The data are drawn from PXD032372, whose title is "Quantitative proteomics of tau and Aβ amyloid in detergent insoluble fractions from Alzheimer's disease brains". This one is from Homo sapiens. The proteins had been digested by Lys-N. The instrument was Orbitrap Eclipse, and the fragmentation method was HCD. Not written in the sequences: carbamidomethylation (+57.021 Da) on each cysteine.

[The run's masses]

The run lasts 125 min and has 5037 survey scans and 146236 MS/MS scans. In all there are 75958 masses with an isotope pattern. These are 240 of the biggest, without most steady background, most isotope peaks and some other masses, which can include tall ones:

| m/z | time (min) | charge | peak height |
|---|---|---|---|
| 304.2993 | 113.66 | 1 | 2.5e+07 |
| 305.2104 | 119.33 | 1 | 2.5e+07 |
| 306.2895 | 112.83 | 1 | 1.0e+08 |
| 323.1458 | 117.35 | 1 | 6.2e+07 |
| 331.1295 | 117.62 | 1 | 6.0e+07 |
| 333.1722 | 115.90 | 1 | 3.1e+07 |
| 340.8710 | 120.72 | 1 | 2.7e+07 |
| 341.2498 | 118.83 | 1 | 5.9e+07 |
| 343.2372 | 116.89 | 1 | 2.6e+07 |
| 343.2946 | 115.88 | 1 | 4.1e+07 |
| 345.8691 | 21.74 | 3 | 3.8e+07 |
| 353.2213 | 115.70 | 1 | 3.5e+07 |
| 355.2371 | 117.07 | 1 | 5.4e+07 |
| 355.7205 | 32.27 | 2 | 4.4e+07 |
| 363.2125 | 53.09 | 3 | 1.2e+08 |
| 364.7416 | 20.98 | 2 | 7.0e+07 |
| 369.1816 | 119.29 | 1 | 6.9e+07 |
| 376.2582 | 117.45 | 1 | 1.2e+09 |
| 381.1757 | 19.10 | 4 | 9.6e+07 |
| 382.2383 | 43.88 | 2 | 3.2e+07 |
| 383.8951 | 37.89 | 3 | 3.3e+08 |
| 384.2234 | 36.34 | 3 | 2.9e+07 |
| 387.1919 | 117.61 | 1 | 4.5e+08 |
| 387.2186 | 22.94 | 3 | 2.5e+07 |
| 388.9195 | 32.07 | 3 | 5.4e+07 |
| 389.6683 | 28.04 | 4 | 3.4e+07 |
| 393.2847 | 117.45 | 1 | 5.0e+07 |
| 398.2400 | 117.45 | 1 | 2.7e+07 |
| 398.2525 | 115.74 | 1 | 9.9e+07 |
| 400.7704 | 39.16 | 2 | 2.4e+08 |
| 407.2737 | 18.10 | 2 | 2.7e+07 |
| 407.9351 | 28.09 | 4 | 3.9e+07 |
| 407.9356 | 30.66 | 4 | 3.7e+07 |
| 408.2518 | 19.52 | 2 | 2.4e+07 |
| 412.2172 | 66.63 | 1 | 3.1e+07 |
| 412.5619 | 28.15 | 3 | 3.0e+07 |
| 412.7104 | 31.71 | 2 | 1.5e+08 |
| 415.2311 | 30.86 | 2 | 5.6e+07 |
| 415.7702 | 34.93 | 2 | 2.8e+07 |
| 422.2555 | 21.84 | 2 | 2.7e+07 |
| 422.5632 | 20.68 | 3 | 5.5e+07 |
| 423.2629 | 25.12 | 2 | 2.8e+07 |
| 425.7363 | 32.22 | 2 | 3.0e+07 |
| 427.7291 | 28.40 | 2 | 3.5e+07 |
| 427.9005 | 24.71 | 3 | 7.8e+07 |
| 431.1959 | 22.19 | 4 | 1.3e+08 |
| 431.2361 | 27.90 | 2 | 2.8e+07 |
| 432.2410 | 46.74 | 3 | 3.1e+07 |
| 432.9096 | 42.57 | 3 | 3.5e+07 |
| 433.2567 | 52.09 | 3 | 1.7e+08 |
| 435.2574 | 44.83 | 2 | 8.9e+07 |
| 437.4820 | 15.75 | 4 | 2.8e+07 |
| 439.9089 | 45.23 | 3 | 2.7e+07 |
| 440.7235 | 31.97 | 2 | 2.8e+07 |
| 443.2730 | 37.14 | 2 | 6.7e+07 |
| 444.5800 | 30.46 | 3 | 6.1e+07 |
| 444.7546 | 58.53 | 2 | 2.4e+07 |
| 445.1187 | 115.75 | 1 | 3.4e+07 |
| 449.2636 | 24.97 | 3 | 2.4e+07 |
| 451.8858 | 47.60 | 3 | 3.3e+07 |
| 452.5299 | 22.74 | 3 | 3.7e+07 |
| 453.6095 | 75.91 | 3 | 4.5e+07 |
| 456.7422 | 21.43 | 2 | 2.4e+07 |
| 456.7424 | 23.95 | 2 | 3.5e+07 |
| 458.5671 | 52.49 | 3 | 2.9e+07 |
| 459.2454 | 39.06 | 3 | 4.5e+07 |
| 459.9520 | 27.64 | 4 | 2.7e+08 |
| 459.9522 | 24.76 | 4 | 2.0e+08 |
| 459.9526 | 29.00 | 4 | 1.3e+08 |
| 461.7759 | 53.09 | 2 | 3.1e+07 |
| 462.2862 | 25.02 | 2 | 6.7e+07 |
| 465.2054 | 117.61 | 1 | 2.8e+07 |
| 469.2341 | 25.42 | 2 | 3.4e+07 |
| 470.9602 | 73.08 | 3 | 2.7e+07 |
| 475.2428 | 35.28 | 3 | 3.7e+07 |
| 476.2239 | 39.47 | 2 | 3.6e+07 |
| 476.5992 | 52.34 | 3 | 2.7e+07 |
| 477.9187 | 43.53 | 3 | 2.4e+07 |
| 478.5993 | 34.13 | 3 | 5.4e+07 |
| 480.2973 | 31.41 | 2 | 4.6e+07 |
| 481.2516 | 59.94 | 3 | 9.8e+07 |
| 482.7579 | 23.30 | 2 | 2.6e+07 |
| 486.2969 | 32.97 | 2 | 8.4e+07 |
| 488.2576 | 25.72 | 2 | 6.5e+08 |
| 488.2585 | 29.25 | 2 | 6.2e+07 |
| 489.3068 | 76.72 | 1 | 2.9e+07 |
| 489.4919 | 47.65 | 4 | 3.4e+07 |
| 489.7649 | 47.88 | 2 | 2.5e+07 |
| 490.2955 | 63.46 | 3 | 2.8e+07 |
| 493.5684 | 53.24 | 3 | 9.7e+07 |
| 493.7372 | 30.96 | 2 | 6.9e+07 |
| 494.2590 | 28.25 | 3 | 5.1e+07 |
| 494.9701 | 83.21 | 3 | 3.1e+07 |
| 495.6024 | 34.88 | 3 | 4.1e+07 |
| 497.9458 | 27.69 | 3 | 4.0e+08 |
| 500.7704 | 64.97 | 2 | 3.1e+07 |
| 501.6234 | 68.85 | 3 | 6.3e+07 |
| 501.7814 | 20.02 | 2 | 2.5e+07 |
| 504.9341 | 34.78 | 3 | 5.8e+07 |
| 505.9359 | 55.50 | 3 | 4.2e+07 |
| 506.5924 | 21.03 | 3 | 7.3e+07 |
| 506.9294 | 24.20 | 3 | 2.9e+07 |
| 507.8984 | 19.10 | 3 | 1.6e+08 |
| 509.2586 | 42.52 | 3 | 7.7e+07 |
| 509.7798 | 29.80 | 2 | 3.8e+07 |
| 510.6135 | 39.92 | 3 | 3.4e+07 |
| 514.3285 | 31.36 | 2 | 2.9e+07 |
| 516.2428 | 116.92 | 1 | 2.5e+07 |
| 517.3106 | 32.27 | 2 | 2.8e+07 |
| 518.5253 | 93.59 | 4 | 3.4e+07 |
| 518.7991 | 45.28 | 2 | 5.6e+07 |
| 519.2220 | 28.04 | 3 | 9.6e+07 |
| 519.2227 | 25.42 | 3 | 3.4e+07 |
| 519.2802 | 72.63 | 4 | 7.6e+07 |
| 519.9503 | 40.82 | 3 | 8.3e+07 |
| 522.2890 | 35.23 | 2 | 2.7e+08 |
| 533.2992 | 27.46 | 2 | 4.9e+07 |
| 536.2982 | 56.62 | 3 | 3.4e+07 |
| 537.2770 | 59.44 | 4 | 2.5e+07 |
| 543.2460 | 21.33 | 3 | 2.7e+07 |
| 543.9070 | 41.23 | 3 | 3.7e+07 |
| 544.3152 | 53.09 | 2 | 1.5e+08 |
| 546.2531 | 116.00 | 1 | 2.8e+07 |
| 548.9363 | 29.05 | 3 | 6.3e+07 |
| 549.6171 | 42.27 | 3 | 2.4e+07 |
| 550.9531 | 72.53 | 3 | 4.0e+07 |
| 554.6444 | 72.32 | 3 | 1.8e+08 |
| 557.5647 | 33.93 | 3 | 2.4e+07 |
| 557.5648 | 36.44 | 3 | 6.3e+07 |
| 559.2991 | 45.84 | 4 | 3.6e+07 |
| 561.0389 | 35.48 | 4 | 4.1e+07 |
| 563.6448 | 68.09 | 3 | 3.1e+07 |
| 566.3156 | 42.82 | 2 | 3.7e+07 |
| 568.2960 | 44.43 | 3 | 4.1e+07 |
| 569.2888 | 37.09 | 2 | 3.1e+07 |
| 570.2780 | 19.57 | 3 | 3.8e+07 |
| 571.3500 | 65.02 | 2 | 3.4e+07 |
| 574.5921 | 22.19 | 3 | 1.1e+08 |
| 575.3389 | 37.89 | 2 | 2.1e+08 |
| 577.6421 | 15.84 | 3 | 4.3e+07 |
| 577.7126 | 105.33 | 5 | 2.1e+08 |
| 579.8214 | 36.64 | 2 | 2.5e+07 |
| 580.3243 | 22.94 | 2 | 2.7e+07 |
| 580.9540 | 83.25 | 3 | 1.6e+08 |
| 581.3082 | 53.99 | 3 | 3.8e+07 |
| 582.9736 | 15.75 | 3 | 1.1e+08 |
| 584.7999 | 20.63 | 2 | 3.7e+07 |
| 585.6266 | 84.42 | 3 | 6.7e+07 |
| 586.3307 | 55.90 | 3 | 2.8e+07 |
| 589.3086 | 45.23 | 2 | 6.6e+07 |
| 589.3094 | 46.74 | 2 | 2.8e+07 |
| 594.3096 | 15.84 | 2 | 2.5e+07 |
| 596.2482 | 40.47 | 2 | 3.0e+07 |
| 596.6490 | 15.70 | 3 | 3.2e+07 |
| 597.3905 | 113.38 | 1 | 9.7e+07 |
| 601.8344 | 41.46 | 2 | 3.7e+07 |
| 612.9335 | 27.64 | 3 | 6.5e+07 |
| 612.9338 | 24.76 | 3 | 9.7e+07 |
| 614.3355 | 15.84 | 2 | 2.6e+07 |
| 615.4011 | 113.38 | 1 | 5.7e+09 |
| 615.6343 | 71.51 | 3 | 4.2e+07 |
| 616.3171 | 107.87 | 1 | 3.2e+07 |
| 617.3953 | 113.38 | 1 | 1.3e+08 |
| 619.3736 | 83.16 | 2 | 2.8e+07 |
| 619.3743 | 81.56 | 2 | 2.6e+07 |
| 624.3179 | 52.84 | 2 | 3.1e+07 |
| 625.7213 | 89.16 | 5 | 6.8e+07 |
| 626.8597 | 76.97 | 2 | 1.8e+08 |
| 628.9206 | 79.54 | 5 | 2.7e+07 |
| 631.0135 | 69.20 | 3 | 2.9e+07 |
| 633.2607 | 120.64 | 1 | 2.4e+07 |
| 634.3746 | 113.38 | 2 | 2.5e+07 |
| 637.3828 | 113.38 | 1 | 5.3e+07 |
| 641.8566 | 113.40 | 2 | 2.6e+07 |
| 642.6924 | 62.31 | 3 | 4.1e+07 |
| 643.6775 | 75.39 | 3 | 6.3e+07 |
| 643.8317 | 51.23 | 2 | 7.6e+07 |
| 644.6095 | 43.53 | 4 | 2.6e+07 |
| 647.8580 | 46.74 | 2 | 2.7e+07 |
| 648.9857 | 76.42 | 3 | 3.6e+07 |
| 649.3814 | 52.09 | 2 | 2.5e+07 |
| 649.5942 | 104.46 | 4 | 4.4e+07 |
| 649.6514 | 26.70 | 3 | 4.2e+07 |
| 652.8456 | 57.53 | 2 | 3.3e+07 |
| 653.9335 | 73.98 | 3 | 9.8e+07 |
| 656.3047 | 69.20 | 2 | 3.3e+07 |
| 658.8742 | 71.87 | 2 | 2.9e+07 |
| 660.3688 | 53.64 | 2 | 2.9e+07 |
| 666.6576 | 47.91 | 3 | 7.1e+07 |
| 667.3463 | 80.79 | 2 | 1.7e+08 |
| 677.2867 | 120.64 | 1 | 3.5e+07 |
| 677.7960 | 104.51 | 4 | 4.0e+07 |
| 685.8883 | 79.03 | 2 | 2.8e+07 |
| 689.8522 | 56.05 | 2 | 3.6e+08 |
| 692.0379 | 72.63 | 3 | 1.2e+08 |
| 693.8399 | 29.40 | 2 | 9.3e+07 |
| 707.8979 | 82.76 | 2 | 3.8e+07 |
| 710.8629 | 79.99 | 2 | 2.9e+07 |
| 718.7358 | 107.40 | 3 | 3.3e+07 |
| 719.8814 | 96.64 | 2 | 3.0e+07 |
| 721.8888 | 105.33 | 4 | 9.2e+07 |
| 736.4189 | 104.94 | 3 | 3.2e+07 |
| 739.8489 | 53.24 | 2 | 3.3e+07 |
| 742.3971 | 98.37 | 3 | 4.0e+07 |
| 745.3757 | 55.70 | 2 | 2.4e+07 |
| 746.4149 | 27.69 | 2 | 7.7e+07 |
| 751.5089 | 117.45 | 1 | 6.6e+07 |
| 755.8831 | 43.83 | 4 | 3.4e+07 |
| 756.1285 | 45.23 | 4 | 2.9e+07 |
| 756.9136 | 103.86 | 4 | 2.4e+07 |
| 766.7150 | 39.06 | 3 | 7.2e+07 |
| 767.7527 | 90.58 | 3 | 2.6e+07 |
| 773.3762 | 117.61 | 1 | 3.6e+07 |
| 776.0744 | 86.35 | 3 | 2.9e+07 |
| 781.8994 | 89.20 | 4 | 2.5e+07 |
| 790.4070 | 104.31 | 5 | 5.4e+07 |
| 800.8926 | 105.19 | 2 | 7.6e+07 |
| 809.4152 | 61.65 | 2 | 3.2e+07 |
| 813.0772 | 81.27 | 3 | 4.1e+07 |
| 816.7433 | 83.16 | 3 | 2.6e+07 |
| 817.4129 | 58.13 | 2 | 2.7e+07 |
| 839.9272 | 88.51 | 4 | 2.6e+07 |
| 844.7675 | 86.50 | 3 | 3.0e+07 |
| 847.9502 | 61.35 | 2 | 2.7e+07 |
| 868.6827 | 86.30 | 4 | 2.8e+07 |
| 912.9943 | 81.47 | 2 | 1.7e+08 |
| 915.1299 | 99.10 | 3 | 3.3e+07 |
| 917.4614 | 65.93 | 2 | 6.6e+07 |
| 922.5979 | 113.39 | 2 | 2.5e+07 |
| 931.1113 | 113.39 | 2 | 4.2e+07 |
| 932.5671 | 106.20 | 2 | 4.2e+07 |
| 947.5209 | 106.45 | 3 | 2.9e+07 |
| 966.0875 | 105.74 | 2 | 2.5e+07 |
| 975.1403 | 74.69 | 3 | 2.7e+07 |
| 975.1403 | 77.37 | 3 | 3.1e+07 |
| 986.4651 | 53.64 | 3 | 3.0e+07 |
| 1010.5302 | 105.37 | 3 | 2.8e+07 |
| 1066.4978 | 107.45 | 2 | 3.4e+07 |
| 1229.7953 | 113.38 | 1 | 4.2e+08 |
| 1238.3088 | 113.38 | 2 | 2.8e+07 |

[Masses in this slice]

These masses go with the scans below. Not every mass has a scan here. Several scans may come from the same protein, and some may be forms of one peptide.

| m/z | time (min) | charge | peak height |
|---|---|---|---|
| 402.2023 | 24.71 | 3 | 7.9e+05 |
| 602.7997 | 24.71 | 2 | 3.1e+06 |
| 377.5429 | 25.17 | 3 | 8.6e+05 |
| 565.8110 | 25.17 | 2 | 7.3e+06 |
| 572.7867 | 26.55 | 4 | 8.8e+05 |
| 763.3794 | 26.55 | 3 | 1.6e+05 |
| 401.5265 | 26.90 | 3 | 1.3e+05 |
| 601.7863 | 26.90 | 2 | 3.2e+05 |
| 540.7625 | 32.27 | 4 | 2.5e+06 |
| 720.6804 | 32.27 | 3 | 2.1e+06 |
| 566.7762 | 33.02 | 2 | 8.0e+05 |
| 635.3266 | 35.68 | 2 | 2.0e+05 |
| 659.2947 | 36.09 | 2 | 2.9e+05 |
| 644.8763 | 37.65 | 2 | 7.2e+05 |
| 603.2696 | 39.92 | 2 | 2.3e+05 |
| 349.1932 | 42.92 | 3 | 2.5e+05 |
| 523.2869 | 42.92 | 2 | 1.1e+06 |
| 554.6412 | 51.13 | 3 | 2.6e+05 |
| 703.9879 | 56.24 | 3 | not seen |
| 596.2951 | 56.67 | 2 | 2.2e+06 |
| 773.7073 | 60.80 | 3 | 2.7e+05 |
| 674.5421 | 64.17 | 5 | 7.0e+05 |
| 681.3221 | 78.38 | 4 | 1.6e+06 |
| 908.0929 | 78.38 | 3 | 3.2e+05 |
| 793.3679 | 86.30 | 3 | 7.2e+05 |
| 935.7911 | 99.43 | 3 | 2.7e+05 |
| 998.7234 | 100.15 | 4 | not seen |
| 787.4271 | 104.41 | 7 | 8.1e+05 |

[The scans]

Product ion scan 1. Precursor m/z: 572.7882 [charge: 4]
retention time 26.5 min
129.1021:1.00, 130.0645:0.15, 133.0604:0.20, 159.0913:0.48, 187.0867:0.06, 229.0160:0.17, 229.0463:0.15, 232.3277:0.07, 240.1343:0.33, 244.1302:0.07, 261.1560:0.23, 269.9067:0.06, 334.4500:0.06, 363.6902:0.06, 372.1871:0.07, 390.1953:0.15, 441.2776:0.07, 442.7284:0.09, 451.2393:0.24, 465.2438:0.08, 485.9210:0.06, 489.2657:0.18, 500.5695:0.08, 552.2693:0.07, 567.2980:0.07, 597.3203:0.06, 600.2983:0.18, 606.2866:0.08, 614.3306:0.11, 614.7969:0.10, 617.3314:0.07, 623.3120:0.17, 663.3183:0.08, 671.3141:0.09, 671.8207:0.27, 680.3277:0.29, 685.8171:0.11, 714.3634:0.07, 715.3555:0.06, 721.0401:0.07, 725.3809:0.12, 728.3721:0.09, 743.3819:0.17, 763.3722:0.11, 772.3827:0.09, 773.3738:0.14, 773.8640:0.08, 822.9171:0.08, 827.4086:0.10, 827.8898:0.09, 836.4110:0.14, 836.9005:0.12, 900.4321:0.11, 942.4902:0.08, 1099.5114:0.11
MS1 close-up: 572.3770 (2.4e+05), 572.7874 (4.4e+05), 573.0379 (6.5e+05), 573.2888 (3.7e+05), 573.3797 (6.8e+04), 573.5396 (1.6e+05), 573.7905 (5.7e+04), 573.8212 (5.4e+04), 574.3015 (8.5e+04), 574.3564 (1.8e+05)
Assigned peaks: 133.0604 [y1] | 261.1560 [y2] | 390.1953 [y3] | 489.2657 [y4] | 617.3314 [y5] | 623.3120 [y10^2] | 680.3277 [y11^2] | 773.3738 [y12^2] | 129.1021 [b2^2] | 743.3819 [b6] | 465.2438 [b7^2] | 728.3721 [b11^2] | 485.9210 [b11^3] | 836.4110 [b13^2] | 900.4321 [b14^2] | 244.1302 [y2-17] | 372.1871 [y3-18] | 187.0867 [y3-17^2] | 600.2983 [y5-17] | 614.7969 [y10-17^2] | 671.8207 [y11-17^2] | 597.3203 [b5-17] | 725.3809 [b6-18] | 363.6902 [b6-17^2] | 763.3722 [b12-17^2] | 827.4086 [b13-18^2] | 827.8898 [b13-17^2] | 159.0913 [imm. W]
Interpretation: KKDLEEWNQRQSEQVEKN (0.99)

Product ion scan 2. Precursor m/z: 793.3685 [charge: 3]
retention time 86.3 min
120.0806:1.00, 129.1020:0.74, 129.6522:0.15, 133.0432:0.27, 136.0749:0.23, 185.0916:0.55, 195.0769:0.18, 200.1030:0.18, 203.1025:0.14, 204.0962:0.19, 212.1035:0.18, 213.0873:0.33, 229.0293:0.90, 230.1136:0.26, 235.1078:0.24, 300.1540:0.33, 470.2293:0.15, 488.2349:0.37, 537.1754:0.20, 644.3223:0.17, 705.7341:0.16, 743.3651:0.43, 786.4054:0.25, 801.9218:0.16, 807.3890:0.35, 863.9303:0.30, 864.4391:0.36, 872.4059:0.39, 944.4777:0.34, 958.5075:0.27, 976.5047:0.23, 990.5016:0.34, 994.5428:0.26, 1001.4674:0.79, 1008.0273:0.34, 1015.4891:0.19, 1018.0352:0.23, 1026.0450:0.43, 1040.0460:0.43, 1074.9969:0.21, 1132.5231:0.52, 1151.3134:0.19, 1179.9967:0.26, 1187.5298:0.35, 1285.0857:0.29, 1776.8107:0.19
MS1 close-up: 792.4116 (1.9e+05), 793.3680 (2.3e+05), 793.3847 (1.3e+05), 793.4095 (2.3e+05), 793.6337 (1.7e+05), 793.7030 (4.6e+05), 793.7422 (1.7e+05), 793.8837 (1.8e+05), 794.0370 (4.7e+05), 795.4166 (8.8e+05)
Assigned peaks: 230.1136 [y2] | 488.2349 [b4] | 743.3651 [b7] | 872.4059 [b8] | 1187.5298 [b10] | 807.3890 [b14^2] | 863.9303 [b15^2] | 1001.4674 [b17^2] | 1074.9969 [b18^2] | 212.1035 [y2-18] | 213.0873 [y2-17] | 1776.8107 [y15-17] | 185.0916 [b3-18^2] | 470.2293 [b4-18] | 537.1754 [internal CDFN] | 120.0806 [imm. F] | 133.0432 [imm. C(cam)] | 864.4391 [b15^2 isotope]
Interpretation: KEETPGTEWEKVAQLCDFNP (0.90)

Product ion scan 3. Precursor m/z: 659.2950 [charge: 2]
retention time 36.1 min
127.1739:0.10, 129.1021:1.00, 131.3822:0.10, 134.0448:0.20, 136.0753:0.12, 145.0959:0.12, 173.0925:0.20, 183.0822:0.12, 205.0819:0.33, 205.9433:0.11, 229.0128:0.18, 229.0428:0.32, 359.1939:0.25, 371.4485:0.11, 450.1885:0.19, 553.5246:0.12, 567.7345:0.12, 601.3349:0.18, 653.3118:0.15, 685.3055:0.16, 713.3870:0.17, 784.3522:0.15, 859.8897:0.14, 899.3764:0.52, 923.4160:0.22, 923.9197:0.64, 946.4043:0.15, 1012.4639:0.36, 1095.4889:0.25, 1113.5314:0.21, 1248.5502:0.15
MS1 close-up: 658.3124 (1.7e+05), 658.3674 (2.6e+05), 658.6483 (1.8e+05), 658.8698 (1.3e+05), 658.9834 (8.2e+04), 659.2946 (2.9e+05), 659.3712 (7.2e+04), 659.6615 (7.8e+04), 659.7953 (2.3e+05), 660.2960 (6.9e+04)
Assigned peaks: 134.0448 [y1] | 205.0819 [y2] | 784.3522 [b7] | 899.3764 [b8] | 450.1885 [b8^2] | 1012.4639 [b9] | 1095.4889 [b10-18] | 685.3055 [internal PEEDLT]
Interpretation: KEGNPEEDLTAD (0.90)

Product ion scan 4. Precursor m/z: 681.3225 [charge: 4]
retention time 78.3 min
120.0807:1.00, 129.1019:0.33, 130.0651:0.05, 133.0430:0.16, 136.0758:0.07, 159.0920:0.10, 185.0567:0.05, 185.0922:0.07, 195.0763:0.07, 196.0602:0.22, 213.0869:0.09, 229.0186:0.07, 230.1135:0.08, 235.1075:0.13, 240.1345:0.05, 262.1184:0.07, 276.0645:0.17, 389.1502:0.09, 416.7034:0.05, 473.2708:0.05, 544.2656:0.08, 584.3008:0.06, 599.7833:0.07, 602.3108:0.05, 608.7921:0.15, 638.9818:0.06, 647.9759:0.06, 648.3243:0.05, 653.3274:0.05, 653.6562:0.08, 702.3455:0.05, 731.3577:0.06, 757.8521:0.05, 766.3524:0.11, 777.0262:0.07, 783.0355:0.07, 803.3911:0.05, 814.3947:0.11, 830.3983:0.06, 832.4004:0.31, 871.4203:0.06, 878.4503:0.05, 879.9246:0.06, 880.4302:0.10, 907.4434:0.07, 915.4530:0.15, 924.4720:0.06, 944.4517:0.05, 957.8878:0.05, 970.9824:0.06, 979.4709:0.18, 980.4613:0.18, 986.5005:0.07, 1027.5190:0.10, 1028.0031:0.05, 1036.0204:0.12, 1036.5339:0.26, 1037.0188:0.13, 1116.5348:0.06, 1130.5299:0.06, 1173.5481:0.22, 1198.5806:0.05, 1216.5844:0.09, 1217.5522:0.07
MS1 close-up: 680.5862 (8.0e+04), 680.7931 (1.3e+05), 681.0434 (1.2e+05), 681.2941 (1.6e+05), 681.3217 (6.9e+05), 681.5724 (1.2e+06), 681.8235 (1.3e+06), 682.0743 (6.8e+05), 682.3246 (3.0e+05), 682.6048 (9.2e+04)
Against scan 2, this peptide measures about 344.18 Da heavier. The peaks in common include scan 2's y2. Shifted by that mass, divided by the ion's charge: scan 2's b4 to 832.4004 (b7 here), b8 to 1216.5844 (b11 here), b14^2 to 979.4709 (b17^2 here), b15^2 to 1036.0204 (b18^2 here), b17^2 to 1173.5481 (b20^2 here).
Assigned peaks: 230.1135 [y2] | 473.2708 [b4] | 602.3108 [b5] | 731.3577 [b6] | 832.4004 [b7] | 416.7034 [b7^2] | 544.2656 [b10^2] | 1216.5844 [b11] | 608.7921 [b11^2] | 766.3524 [b13^2] | 830.3983 [b14^2] | 879.9246 [b15^2] | 915.4530 [b16^2] | 979.4709 [b17^2] | 653.3274 [b17^3] | 1036.0204 [b18^2] | 1173.5481 [b20^2] | 213.0869 [y2-17] | 240.1345 [b2-18] | 584.3008 [b5-18] | 814.3947 [b7-18] | 1198.5806 [b11-18] | 599.7833 [b11-18^2] | 871.4203 [b15-17^2] | 970.9824 [b17-17^2] | 1027.5190 [b18-17^2] | 262.1184 [internal FN] | 276.0645 [internal CD] | 389.1502 [internal LCD] | 120.0807 [imm. F] | 133.0430 [imm. C(cam)] | 159.0920 [imm. W] | 653.6562 [b17^3 isotope] | 880.4302 [b15^2 isotope]
Interpretation: KESKEETPGTEWEKVAQLCDFNP (0.99)

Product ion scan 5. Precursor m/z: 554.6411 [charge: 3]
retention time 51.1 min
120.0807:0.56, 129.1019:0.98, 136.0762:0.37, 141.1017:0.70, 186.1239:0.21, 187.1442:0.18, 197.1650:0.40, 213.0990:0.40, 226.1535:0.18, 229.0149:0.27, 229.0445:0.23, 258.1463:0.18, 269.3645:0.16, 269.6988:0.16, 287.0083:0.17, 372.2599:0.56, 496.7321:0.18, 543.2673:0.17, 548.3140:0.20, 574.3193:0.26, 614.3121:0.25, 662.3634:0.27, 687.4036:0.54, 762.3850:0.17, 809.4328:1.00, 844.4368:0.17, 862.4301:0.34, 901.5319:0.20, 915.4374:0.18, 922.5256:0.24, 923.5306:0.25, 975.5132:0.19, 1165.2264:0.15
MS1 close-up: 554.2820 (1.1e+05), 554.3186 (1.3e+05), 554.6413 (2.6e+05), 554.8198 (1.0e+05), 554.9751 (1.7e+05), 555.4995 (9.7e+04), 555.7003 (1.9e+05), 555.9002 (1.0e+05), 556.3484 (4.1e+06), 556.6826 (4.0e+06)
Assigned peaks: 372.2599 [y3] | 574.3193 [y5] | 687.4036 [y6] | 901.5319 [y8] | 258.1463 [b2] | 614.3121 [b6] | 862.4301 [b8] | 975.5132 [b9] | 129.1019 [y1-18] | 120.0807 [imm. F]
Interpretation: KEVGEAFTILSDPKK (0.99)

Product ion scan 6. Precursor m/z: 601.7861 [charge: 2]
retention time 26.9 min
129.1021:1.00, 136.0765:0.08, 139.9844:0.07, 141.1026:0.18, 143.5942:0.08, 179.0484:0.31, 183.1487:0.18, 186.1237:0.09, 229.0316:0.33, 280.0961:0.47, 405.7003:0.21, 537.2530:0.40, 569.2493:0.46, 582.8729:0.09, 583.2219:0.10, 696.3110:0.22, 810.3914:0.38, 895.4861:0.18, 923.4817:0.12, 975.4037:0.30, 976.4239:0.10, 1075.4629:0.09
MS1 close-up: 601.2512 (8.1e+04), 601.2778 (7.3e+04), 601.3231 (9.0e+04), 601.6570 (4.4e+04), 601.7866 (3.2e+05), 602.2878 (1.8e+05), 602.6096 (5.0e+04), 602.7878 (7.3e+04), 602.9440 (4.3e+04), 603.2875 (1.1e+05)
Assigned peaks: 179.0484 [y1] | 280.0961 [y2] | 975.4037 [y8] | 810.3914 [b7] | 405.7003 [b7^2] | 923.4817 [b8] | 895.4861 [a8]
Interpretation: KVGEVCHITC (0.90)

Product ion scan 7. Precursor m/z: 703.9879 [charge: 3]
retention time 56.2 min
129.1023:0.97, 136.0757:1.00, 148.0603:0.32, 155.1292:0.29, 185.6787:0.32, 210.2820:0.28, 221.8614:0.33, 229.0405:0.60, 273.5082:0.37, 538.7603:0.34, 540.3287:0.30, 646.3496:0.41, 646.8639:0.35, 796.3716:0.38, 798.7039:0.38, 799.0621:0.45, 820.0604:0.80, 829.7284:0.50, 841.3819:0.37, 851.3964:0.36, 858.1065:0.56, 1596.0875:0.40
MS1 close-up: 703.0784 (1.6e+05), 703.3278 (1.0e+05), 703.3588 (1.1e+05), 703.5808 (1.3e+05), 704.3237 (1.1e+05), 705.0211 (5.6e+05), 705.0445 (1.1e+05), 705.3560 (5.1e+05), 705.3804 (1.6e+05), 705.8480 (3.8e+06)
Assigned peaks: none made
Interpretation: unknown

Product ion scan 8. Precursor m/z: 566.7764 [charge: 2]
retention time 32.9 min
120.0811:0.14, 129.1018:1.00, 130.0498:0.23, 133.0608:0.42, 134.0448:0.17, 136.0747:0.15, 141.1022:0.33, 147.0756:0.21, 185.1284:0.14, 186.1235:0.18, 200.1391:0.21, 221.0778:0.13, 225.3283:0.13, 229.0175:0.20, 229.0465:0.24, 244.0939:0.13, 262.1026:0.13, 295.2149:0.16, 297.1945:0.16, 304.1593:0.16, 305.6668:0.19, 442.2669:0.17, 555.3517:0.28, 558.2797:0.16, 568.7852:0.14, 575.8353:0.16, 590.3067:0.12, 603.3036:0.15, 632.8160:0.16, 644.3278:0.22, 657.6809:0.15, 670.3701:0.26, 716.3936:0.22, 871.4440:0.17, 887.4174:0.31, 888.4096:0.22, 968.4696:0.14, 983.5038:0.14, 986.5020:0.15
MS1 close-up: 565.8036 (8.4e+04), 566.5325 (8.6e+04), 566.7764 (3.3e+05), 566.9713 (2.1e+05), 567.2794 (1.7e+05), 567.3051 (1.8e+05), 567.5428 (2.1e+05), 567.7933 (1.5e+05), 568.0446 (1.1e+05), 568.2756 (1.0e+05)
Assigned peaks: 262.1026 [y2] | 200.1391 [b2] | 442.2669 [b4] | 555.3517 [b5] | 670.3701 [b6] | 871.4440 [b8] | 130.0498 [y1-18] | 244.0939 [y2-18] | 295.2149 [b3-18] | 968.4696 [b9-17]
Interpretation: KALELDSNNE (0.99)

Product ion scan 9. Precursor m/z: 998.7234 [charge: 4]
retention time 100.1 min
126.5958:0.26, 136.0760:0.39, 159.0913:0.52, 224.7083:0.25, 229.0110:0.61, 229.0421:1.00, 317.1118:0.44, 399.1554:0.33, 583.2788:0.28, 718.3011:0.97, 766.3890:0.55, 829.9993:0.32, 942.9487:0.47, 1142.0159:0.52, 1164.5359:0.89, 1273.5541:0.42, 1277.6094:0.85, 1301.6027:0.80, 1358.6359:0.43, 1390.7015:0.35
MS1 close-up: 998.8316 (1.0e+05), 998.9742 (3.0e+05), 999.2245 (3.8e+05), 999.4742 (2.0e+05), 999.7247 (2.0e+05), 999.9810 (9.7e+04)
Assigned peaks: 718.3011 [y6] | 1142.0159 [y20^2] | 1301.6027 [y23^2] | 766.3890 [b6] | 1164.5359 [b10] | 1277.6094 [b11] | 1390.7015 [b12] | 136.0760 [imm. Y] | 159.0913 [imm. W]
Interpretation: KAFYQQPDADIIGYVASEEAFVKESKEETPGTEWE (0.60)

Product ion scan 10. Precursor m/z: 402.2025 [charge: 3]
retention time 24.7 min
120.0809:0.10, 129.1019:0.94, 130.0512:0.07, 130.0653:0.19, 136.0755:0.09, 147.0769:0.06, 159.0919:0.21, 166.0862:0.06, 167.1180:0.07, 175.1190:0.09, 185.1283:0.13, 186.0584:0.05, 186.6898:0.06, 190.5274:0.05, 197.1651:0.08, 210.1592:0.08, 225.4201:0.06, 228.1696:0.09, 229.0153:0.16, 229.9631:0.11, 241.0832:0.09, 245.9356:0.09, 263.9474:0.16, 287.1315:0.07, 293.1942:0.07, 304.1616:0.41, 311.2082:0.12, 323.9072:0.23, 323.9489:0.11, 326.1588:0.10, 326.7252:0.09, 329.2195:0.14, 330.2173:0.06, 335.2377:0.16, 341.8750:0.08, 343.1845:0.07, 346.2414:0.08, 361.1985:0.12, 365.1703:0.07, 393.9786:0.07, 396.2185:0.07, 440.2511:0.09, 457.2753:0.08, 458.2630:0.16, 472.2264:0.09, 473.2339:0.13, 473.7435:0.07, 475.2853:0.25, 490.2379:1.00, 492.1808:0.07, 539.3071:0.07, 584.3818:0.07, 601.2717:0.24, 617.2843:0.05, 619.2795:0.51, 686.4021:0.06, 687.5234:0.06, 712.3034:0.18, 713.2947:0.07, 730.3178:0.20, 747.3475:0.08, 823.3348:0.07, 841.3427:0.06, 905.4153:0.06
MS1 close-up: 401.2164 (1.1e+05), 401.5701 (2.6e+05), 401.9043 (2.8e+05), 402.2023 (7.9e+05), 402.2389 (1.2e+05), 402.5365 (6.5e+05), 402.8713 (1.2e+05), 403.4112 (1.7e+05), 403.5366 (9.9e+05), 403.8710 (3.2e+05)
Assigned peaks: 304.1616 [y2] | 490.2379 [y3] | 619.2795 [y4] | 747.3475 [y5] | 228.1696 [b2] | 329.2195 [b3] | 458.2630 [b4] | 130.0512 [y1-18] | 287.1315 [y2-17] | 472.2264 [y3-18] | 601.2717 [y4-18] | 730.3178 [y5-17] | 365.1703 [y5-18^2] | 210.1592 [b2-18] | 311.2082 [b3-18] | 440.2511 [b4-18] | 159.0919 [imm. W]
Interpretation: KVTEQEWRE (0.99)

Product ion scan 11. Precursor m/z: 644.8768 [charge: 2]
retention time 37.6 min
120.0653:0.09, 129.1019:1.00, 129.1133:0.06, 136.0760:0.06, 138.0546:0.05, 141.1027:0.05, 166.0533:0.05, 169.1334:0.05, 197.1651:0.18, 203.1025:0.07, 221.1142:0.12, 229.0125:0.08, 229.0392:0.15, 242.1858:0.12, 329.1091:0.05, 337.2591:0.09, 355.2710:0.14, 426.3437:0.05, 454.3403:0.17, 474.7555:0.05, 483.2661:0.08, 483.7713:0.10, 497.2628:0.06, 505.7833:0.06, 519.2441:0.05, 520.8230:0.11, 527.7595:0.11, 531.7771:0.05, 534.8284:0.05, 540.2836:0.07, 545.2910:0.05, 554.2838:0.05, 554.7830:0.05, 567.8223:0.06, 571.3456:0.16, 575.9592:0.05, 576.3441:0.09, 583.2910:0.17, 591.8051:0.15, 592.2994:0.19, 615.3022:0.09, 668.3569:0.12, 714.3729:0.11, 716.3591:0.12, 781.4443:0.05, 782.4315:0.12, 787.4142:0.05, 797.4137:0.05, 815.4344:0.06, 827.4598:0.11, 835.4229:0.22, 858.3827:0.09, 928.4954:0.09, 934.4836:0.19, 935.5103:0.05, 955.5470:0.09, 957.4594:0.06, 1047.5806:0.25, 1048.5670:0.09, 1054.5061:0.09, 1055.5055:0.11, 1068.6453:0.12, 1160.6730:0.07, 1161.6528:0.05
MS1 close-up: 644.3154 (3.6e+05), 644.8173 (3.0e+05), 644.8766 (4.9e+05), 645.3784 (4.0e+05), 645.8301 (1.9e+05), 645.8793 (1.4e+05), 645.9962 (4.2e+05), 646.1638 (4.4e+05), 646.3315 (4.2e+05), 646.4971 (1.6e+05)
Assigned peaks: 120.0653 [y1] | 221.1142 [y2] | 835.4229 [y8] | 934.4836 [y9] | 1047.5806 [y10] | 1160.6730 [y11] | 242.1858 [b2] | 355.2710 [b3] | 454.3403 [b4] | 955.5470 [b9] | 1068.6453 [b10] | 534.8284 [b10^2] | 203.1025 [y2-18] | 337.2591 [b3-18] | 576.3441 [b11-18^2] | 426.3437 [a4]
Interpretation: KLLVGNKSDLTT (0.99)

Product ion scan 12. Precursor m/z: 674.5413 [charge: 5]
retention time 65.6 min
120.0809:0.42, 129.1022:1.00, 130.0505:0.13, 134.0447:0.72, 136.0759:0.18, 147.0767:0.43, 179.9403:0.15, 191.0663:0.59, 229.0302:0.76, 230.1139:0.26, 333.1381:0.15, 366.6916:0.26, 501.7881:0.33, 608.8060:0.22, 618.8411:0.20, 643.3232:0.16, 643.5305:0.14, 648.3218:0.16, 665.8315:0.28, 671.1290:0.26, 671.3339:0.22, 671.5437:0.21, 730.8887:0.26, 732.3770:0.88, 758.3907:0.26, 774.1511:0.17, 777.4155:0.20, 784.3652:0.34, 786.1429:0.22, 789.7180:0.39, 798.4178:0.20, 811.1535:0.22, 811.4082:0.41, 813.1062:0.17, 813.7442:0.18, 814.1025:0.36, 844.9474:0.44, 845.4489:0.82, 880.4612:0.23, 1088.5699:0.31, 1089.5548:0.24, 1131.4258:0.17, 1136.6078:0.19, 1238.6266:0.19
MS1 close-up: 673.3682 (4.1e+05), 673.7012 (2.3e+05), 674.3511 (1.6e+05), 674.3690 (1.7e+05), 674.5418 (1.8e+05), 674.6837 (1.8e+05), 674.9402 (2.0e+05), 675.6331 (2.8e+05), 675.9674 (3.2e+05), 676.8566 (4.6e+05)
Assigned peaks: none made
Interpretation: unidentified

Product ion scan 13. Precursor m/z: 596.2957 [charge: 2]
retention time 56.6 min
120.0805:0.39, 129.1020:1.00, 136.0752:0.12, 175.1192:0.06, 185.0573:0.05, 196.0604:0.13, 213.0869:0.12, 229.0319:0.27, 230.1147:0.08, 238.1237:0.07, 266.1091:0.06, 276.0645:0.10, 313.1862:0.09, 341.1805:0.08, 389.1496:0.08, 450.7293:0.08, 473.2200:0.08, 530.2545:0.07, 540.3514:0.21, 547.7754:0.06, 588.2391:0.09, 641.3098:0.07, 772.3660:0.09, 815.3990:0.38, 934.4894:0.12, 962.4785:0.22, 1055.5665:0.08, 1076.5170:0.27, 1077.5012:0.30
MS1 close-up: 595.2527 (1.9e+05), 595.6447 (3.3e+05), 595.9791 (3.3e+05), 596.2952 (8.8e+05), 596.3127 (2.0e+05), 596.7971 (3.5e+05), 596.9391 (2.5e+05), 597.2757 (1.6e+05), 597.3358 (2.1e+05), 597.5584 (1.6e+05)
Assigned peaks: 230.1147 [y2] | 540.3514 [b5] | 815.3990 [b7] | 962.4785 [b8] | 1076.5170 [b9] | 213.0869 [y2-17] | 473.2200 [b8-17^2] | 530.2545 [b9-17^2] | 934.4894 [a8] | 313.1862 [internal AQL] | 389.1496 [internal LCD] | 120.0805 [imm. F]
Interpretation: KVAQLCDFNP (0.90)

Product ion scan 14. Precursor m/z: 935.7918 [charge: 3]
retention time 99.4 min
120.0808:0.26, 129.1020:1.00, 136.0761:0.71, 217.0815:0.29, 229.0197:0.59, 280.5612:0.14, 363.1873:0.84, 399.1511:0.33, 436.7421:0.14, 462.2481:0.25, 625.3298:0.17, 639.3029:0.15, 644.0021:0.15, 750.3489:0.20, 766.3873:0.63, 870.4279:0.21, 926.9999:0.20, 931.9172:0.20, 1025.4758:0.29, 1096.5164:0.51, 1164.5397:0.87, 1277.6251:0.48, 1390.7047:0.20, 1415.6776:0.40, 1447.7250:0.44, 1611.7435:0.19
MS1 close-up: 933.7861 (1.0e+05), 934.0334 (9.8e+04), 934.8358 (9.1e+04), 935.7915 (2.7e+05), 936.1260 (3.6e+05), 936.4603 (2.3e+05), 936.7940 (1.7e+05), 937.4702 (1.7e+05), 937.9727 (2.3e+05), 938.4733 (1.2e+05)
Assigned peaks: 363.1873 [y3] | 462.2481 [y4] | 1025.4758 [y9] | 1096.5164 [y10] | 1415.6776 [y13] | 766.3873 [b6] | 1164.5397 [b10] | 1277.6251 [b11] | 639.3029 [b11^2] | 1390.7047 [b12] | 1447.7250 [b13] | 217.0815 [y2-18] | 870.4279 [y16-17^2] | 399.1511 [internal PDAD] | 120.0808 [imm. F] | 136.0761 [imm. Y]
Interpretation: KAFYQQPDADIIGYVASEEAFVKES (0.90)

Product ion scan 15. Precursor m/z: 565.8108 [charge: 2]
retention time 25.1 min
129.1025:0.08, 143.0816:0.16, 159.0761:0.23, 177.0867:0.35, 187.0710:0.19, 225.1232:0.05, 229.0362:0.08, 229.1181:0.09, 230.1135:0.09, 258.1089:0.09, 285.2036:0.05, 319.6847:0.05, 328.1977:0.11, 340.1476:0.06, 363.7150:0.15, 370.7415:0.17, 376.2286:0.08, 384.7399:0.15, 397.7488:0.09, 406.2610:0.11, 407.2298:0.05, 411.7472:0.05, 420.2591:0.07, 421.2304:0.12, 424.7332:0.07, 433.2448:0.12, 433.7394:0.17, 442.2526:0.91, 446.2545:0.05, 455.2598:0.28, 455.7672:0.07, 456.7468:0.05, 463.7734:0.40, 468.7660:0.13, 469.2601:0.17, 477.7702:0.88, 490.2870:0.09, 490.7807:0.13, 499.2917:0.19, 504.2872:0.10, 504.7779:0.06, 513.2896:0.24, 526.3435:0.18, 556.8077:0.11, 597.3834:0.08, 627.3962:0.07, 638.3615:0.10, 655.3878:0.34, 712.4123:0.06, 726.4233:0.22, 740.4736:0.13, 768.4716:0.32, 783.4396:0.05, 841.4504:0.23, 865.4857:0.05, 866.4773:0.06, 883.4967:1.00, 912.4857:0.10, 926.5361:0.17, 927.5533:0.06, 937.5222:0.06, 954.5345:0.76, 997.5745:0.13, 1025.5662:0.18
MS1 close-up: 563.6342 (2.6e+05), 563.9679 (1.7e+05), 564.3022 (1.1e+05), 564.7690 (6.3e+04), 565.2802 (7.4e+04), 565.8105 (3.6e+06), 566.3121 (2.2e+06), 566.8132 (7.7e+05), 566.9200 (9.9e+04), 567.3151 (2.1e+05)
Assigned peaks: 177.0867 [y2] | 285.2036 [b2] | 526.3435 [b4] | 655.3878 [b5] | 328.1977 [b5^2] | 768.4716 [b6] | 384.7399 [b6^2] | 883.4967 [b7] | 442.2526 [b7^2] | 954.5345 [b8] | 477.7702 [b8^2] | 1025.5662 [b9] | 513.2896 [b9^2] | 159.0761 [y2-18] | 230.1135 [y3-18] | 638.3615 [b5-17] | 319.6847 [b5-17^2] | 376.2286 [b6-17^2] | 865.4857 [b7-18] | 866.4773 [b7-17] | 433.2448 [b7-18^2] | 433.7394 [b7-17^2] | 468.7660 [b8-18^2] | 469.2601 [b8-17^2] | 504.2872 [b9-18^2] | 504.7779 [b9-17^2] | 627.3962 [a5] | 740.4736 [a6] | 926.5361 [a8] | 997.5745 [a9] | 556.8077 [parent-18^2] | 143.0816 [internal AA] | 187.0710 [internal DA] | 229.1181 [internal LD] | 258.1089 [internal QE]
Interpretation: KRLQELDAAS (0.99)

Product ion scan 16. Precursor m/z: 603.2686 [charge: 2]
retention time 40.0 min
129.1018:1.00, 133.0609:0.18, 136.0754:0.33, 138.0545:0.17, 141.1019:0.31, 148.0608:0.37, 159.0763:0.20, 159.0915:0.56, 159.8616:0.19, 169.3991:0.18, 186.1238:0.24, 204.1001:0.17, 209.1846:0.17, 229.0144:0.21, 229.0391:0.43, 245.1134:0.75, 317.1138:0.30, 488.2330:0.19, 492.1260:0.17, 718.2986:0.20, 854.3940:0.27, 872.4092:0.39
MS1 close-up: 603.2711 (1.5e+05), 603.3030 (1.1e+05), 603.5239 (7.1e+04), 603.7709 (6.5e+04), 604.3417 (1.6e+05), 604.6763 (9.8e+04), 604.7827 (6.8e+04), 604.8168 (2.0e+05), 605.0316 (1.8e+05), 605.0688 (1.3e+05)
Assigned peaks: 148.0608 [y1] | 718.2986 [y6] | 488.2330 [b4] | 872.4092 [b8] | 854.3940 [b8-18] | 159.0915 [imm. W]
Interpretation: KEETPGTEWE (0.90)

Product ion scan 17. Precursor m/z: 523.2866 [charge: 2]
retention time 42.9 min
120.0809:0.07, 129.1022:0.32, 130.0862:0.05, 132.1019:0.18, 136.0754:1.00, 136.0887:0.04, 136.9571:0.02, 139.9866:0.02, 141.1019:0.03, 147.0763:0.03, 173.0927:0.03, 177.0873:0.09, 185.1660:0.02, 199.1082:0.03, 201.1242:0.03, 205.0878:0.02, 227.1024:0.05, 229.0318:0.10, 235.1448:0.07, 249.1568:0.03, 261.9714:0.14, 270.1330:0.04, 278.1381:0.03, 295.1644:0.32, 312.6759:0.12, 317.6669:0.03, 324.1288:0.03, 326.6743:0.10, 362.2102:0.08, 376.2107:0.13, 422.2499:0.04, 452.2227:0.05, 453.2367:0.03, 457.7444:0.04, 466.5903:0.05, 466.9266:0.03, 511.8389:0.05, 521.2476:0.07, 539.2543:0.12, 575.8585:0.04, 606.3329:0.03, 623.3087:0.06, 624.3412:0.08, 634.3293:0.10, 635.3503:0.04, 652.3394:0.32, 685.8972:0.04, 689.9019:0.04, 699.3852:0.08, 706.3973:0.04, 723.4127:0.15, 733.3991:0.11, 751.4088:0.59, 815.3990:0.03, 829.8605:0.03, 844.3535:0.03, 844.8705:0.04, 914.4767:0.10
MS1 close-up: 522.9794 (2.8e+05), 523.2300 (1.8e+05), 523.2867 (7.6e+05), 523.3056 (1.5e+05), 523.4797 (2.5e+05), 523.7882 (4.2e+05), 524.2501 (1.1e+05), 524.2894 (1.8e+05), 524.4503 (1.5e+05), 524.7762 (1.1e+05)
Assigned peaks: 132.1019 [y1] | 295.1644 [y2] | 452.2227 [b4] | 539.2543 [b5] | 270.1330 [b5^2] | 652.3394 [b6] | 326.6743 [b6^2] | 751.4088 [b7] | 376.2107 [b7^2] | 914.4767 [b8] | 457.7444 [b8^2] | 521.2476 [b5-18] | 634.3293 [b6-18] | 317.6669 [b6-18^2] | 733.3991 [b7-18] | 723.4127 [a7] | 201.1242 [internal SI] | 324.1288 [internal GEH] | 136.0754 [imm. Y]
Interpretation: KGEHSIVYL (0.99)

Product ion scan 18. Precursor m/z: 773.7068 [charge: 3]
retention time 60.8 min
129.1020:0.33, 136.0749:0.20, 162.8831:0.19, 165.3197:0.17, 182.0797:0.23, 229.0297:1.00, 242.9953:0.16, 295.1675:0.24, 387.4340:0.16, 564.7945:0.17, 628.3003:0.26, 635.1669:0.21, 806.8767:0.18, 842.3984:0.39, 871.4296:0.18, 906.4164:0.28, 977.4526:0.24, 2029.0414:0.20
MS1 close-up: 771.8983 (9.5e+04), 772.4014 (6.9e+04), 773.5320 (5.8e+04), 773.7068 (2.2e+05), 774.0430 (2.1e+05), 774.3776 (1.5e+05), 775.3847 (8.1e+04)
Assigned peaks: 182.0797 [y1] | 295.1675 [y2] | 806.8767 [b15^2] | 842.3984 [b16^2] | 906.4164 [b17^2] | 977.4526 [b19^2] | 136.0749 [imm. Y]
Interpretation: KEGNPEEDLTADKANAQAAALY (0.90)

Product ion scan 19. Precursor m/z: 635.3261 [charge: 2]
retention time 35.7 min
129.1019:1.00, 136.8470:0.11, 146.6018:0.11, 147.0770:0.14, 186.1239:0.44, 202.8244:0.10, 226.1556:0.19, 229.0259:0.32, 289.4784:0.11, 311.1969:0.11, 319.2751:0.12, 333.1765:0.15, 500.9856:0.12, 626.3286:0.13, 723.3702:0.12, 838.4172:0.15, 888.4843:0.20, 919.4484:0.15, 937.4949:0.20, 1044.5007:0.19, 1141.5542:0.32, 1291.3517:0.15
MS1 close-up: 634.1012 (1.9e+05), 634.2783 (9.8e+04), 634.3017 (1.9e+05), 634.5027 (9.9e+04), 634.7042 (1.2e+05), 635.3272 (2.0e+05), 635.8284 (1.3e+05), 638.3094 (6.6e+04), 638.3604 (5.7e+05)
Assigned peaks: 333.1765 [y3] | 723.3702 [y7] | 1044.5007 [y10] | 1141.5542 [y11] | 226.1556 [b2] | 838.4172 [b8] | 626.3286 [parent-18^2]
Interpretation: KPSYAFGSVGKE (0.90)

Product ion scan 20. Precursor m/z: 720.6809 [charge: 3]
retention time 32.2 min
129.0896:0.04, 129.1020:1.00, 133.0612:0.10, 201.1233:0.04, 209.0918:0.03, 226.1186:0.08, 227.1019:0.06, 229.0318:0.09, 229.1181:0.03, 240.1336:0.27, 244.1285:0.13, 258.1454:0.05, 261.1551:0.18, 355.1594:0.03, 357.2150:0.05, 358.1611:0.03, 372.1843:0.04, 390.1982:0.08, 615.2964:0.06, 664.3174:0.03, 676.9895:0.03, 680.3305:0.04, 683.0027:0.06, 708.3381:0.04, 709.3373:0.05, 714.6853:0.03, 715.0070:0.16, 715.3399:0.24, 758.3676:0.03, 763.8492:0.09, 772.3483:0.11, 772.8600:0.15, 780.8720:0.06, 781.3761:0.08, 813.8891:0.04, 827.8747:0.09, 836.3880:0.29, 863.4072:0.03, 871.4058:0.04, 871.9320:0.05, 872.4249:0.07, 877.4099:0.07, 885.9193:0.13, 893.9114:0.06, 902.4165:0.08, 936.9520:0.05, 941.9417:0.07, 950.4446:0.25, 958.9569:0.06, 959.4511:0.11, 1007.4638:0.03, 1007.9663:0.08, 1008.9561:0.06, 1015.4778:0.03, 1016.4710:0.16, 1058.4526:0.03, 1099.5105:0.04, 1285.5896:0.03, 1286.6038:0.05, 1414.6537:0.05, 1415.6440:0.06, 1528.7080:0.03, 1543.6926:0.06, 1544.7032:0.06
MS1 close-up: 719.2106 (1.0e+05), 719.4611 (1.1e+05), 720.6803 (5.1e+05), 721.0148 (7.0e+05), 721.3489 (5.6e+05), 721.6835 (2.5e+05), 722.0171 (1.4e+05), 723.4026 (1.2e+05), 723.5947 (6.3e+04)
Against scan 1, this peptide measures about 128.10 Da lighter. The peaks in common include that scan's y1, y2, y3 and y11^2. Moved by the same mass, divided by the ion's charge: that scan's b11^2 to 664.3174 (b10^2 here), b13^2 to 772.3483 (b12^2 here), b14^2 to 836.3880 (b13^2 here).
Assigned peaks: 133.0612 [y1] | 261.1551 [y2] | 390.1982 [y3] | 680.3305 [y11^2] | 902.4165 [y14^2] | 958.9569 [y15^2] | 1016.4710 [y16^2] | 244.1285 [b2] | 357.2150 [b3] | 615.2964 [b5] | 664.3174 [b10^2] | 1414.6537 [b11] | 1543.6926 [b12] | 772.3483 [b12^2] | 836.3880 [b13^2] | 885.9193 [b14^2] | 950.4446 [b15^2] | 372.1843 [y3-18] | 1528.7080 [y12-17] | 893.9114 [y14-17^2] | 1007.4638 [y16-18^2] | 1007.9663 [y16-17^2] | 226.1186 [b2-18] | 227.1019 [b2-17] | 763.8492 [b12-17^2] | 827.8747 [b13-17^2] | 877.4099 [b14-17^2] | 941.9417 [b15-17^2] | 714.6853 [parent-18^3] | 715.0070 [parent-17^3] | 201.1233 [internal DL-28] | 229.1181 [internal DL] | 240.1336 [internal EK-18] | 258.1454 [internal EK] | 358.1611 [internal DLE] | 715.3399 [parent-17^3 isotope] | 959.4511 [y15^2 isotope] | 1544.7032 [b12 isotope]
Interpretation: KDLEEWNQRQSEQVEKN (0.99)

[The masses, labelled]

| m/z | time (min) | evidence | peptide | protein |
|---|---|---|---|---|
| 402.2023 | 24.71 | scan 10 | KVTEQEWRE | CLTB |
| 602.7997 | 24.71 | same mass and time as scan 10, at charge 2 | KVTEQEWRE | CLTB |
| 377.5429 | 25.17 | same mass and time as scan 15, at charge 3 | KRLQELDAAS | CLTB |
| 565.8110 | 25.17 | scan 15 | KRLQELDAAS | CLTB |
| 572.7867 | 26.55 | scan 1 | KKDLEEWNQRQSEQVEKN | CLTB |
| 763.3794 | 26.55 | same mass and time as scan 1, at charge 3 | KKDLEEWNQRQSEQVEKN | CLTB |
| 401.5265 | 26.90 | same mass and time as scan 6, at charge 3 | KVGEVCHITC | FKBP4 |
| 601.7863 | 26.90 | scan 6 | KVGEVCHITC | FKBP4 |
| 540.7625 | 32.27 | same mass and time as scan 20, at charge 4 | KDLEEWNQRQSEQVEKN | CLTB |
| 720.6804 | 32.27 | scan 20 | KDLEEWNQRQSEQVEKN | CLTB |
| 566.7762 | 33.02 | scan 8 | KALELDSNNE | FKBP4 |
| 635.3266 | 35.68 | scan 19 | KPSYAFGSVGKE | FKBP4 |
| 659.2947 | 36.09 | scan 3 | KEGNPEEDLTAD | CAPG |
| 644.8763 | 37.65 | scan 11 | KLLVGNKSDLTT | RAB1B (or a close relative) |
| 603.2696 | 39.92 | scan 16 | KEETPGTEWE | CLTB |
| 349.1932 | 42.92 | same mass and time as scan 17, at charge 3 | KGEHSIVYL | FKBP4 |
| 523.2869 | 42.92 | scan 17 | KGEHSIVYL | FKBP4 |
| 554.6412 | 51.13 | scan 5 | KEVGEAFTILSDPKK | DNAJC7 |
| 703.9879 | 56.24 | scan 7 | not assigned | - |
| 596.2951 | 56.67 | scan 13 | KVAQLCDFNP | CLTB |
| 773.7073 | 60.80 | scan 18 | KEGNPEEDLTADKANAQAAALY | CAPG |
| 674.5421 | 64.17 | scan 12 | not assigned | - |
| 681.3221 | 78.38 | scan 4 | KESKEETPGTEWEKVAQLCDFNP | CLTB |
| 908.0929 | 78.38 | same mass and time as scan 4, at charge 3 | KESKEETPGTEWEKVAQLCDFNP | CLTB |
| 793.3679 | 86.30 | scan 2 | KEETPGTEWEKVAQLCDFNP | CLTB |
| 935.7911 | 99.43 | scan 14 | KAFYQQPDADIIGYVASEEAFVKES | CLTB |
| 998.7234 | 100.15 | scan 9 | KAFYQQPDADIIGYVASEEAFVKESKEETPGTEWE (uncertain) | CLTB, if the peptide is right |
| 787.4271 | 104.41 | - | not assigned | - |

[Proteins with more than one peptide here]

- Scans 1, 2, 4, 10, 13, 14, 15, 16 and 20: 9 peptides of Clathrin light chain B (CLTB, P09497). These scans cover residues 112-130, 133-150 and 159-203 of its 229 residues. Scan 9 may belong here too.
- Scans 3 and 18: 2 peptides of Macrophage-capping protein (CAPG, P40121). These scans cover residues 231-252 of its 348 residues.
- Scans 6, 8, 17 and 19: 4 peptides of Peptidyl-prolyl cis-trans isomerase FKBP4 (FKBP4, Q02790). These scans cover residues 98-107, 213-233 and 344-353 of its 459 residues.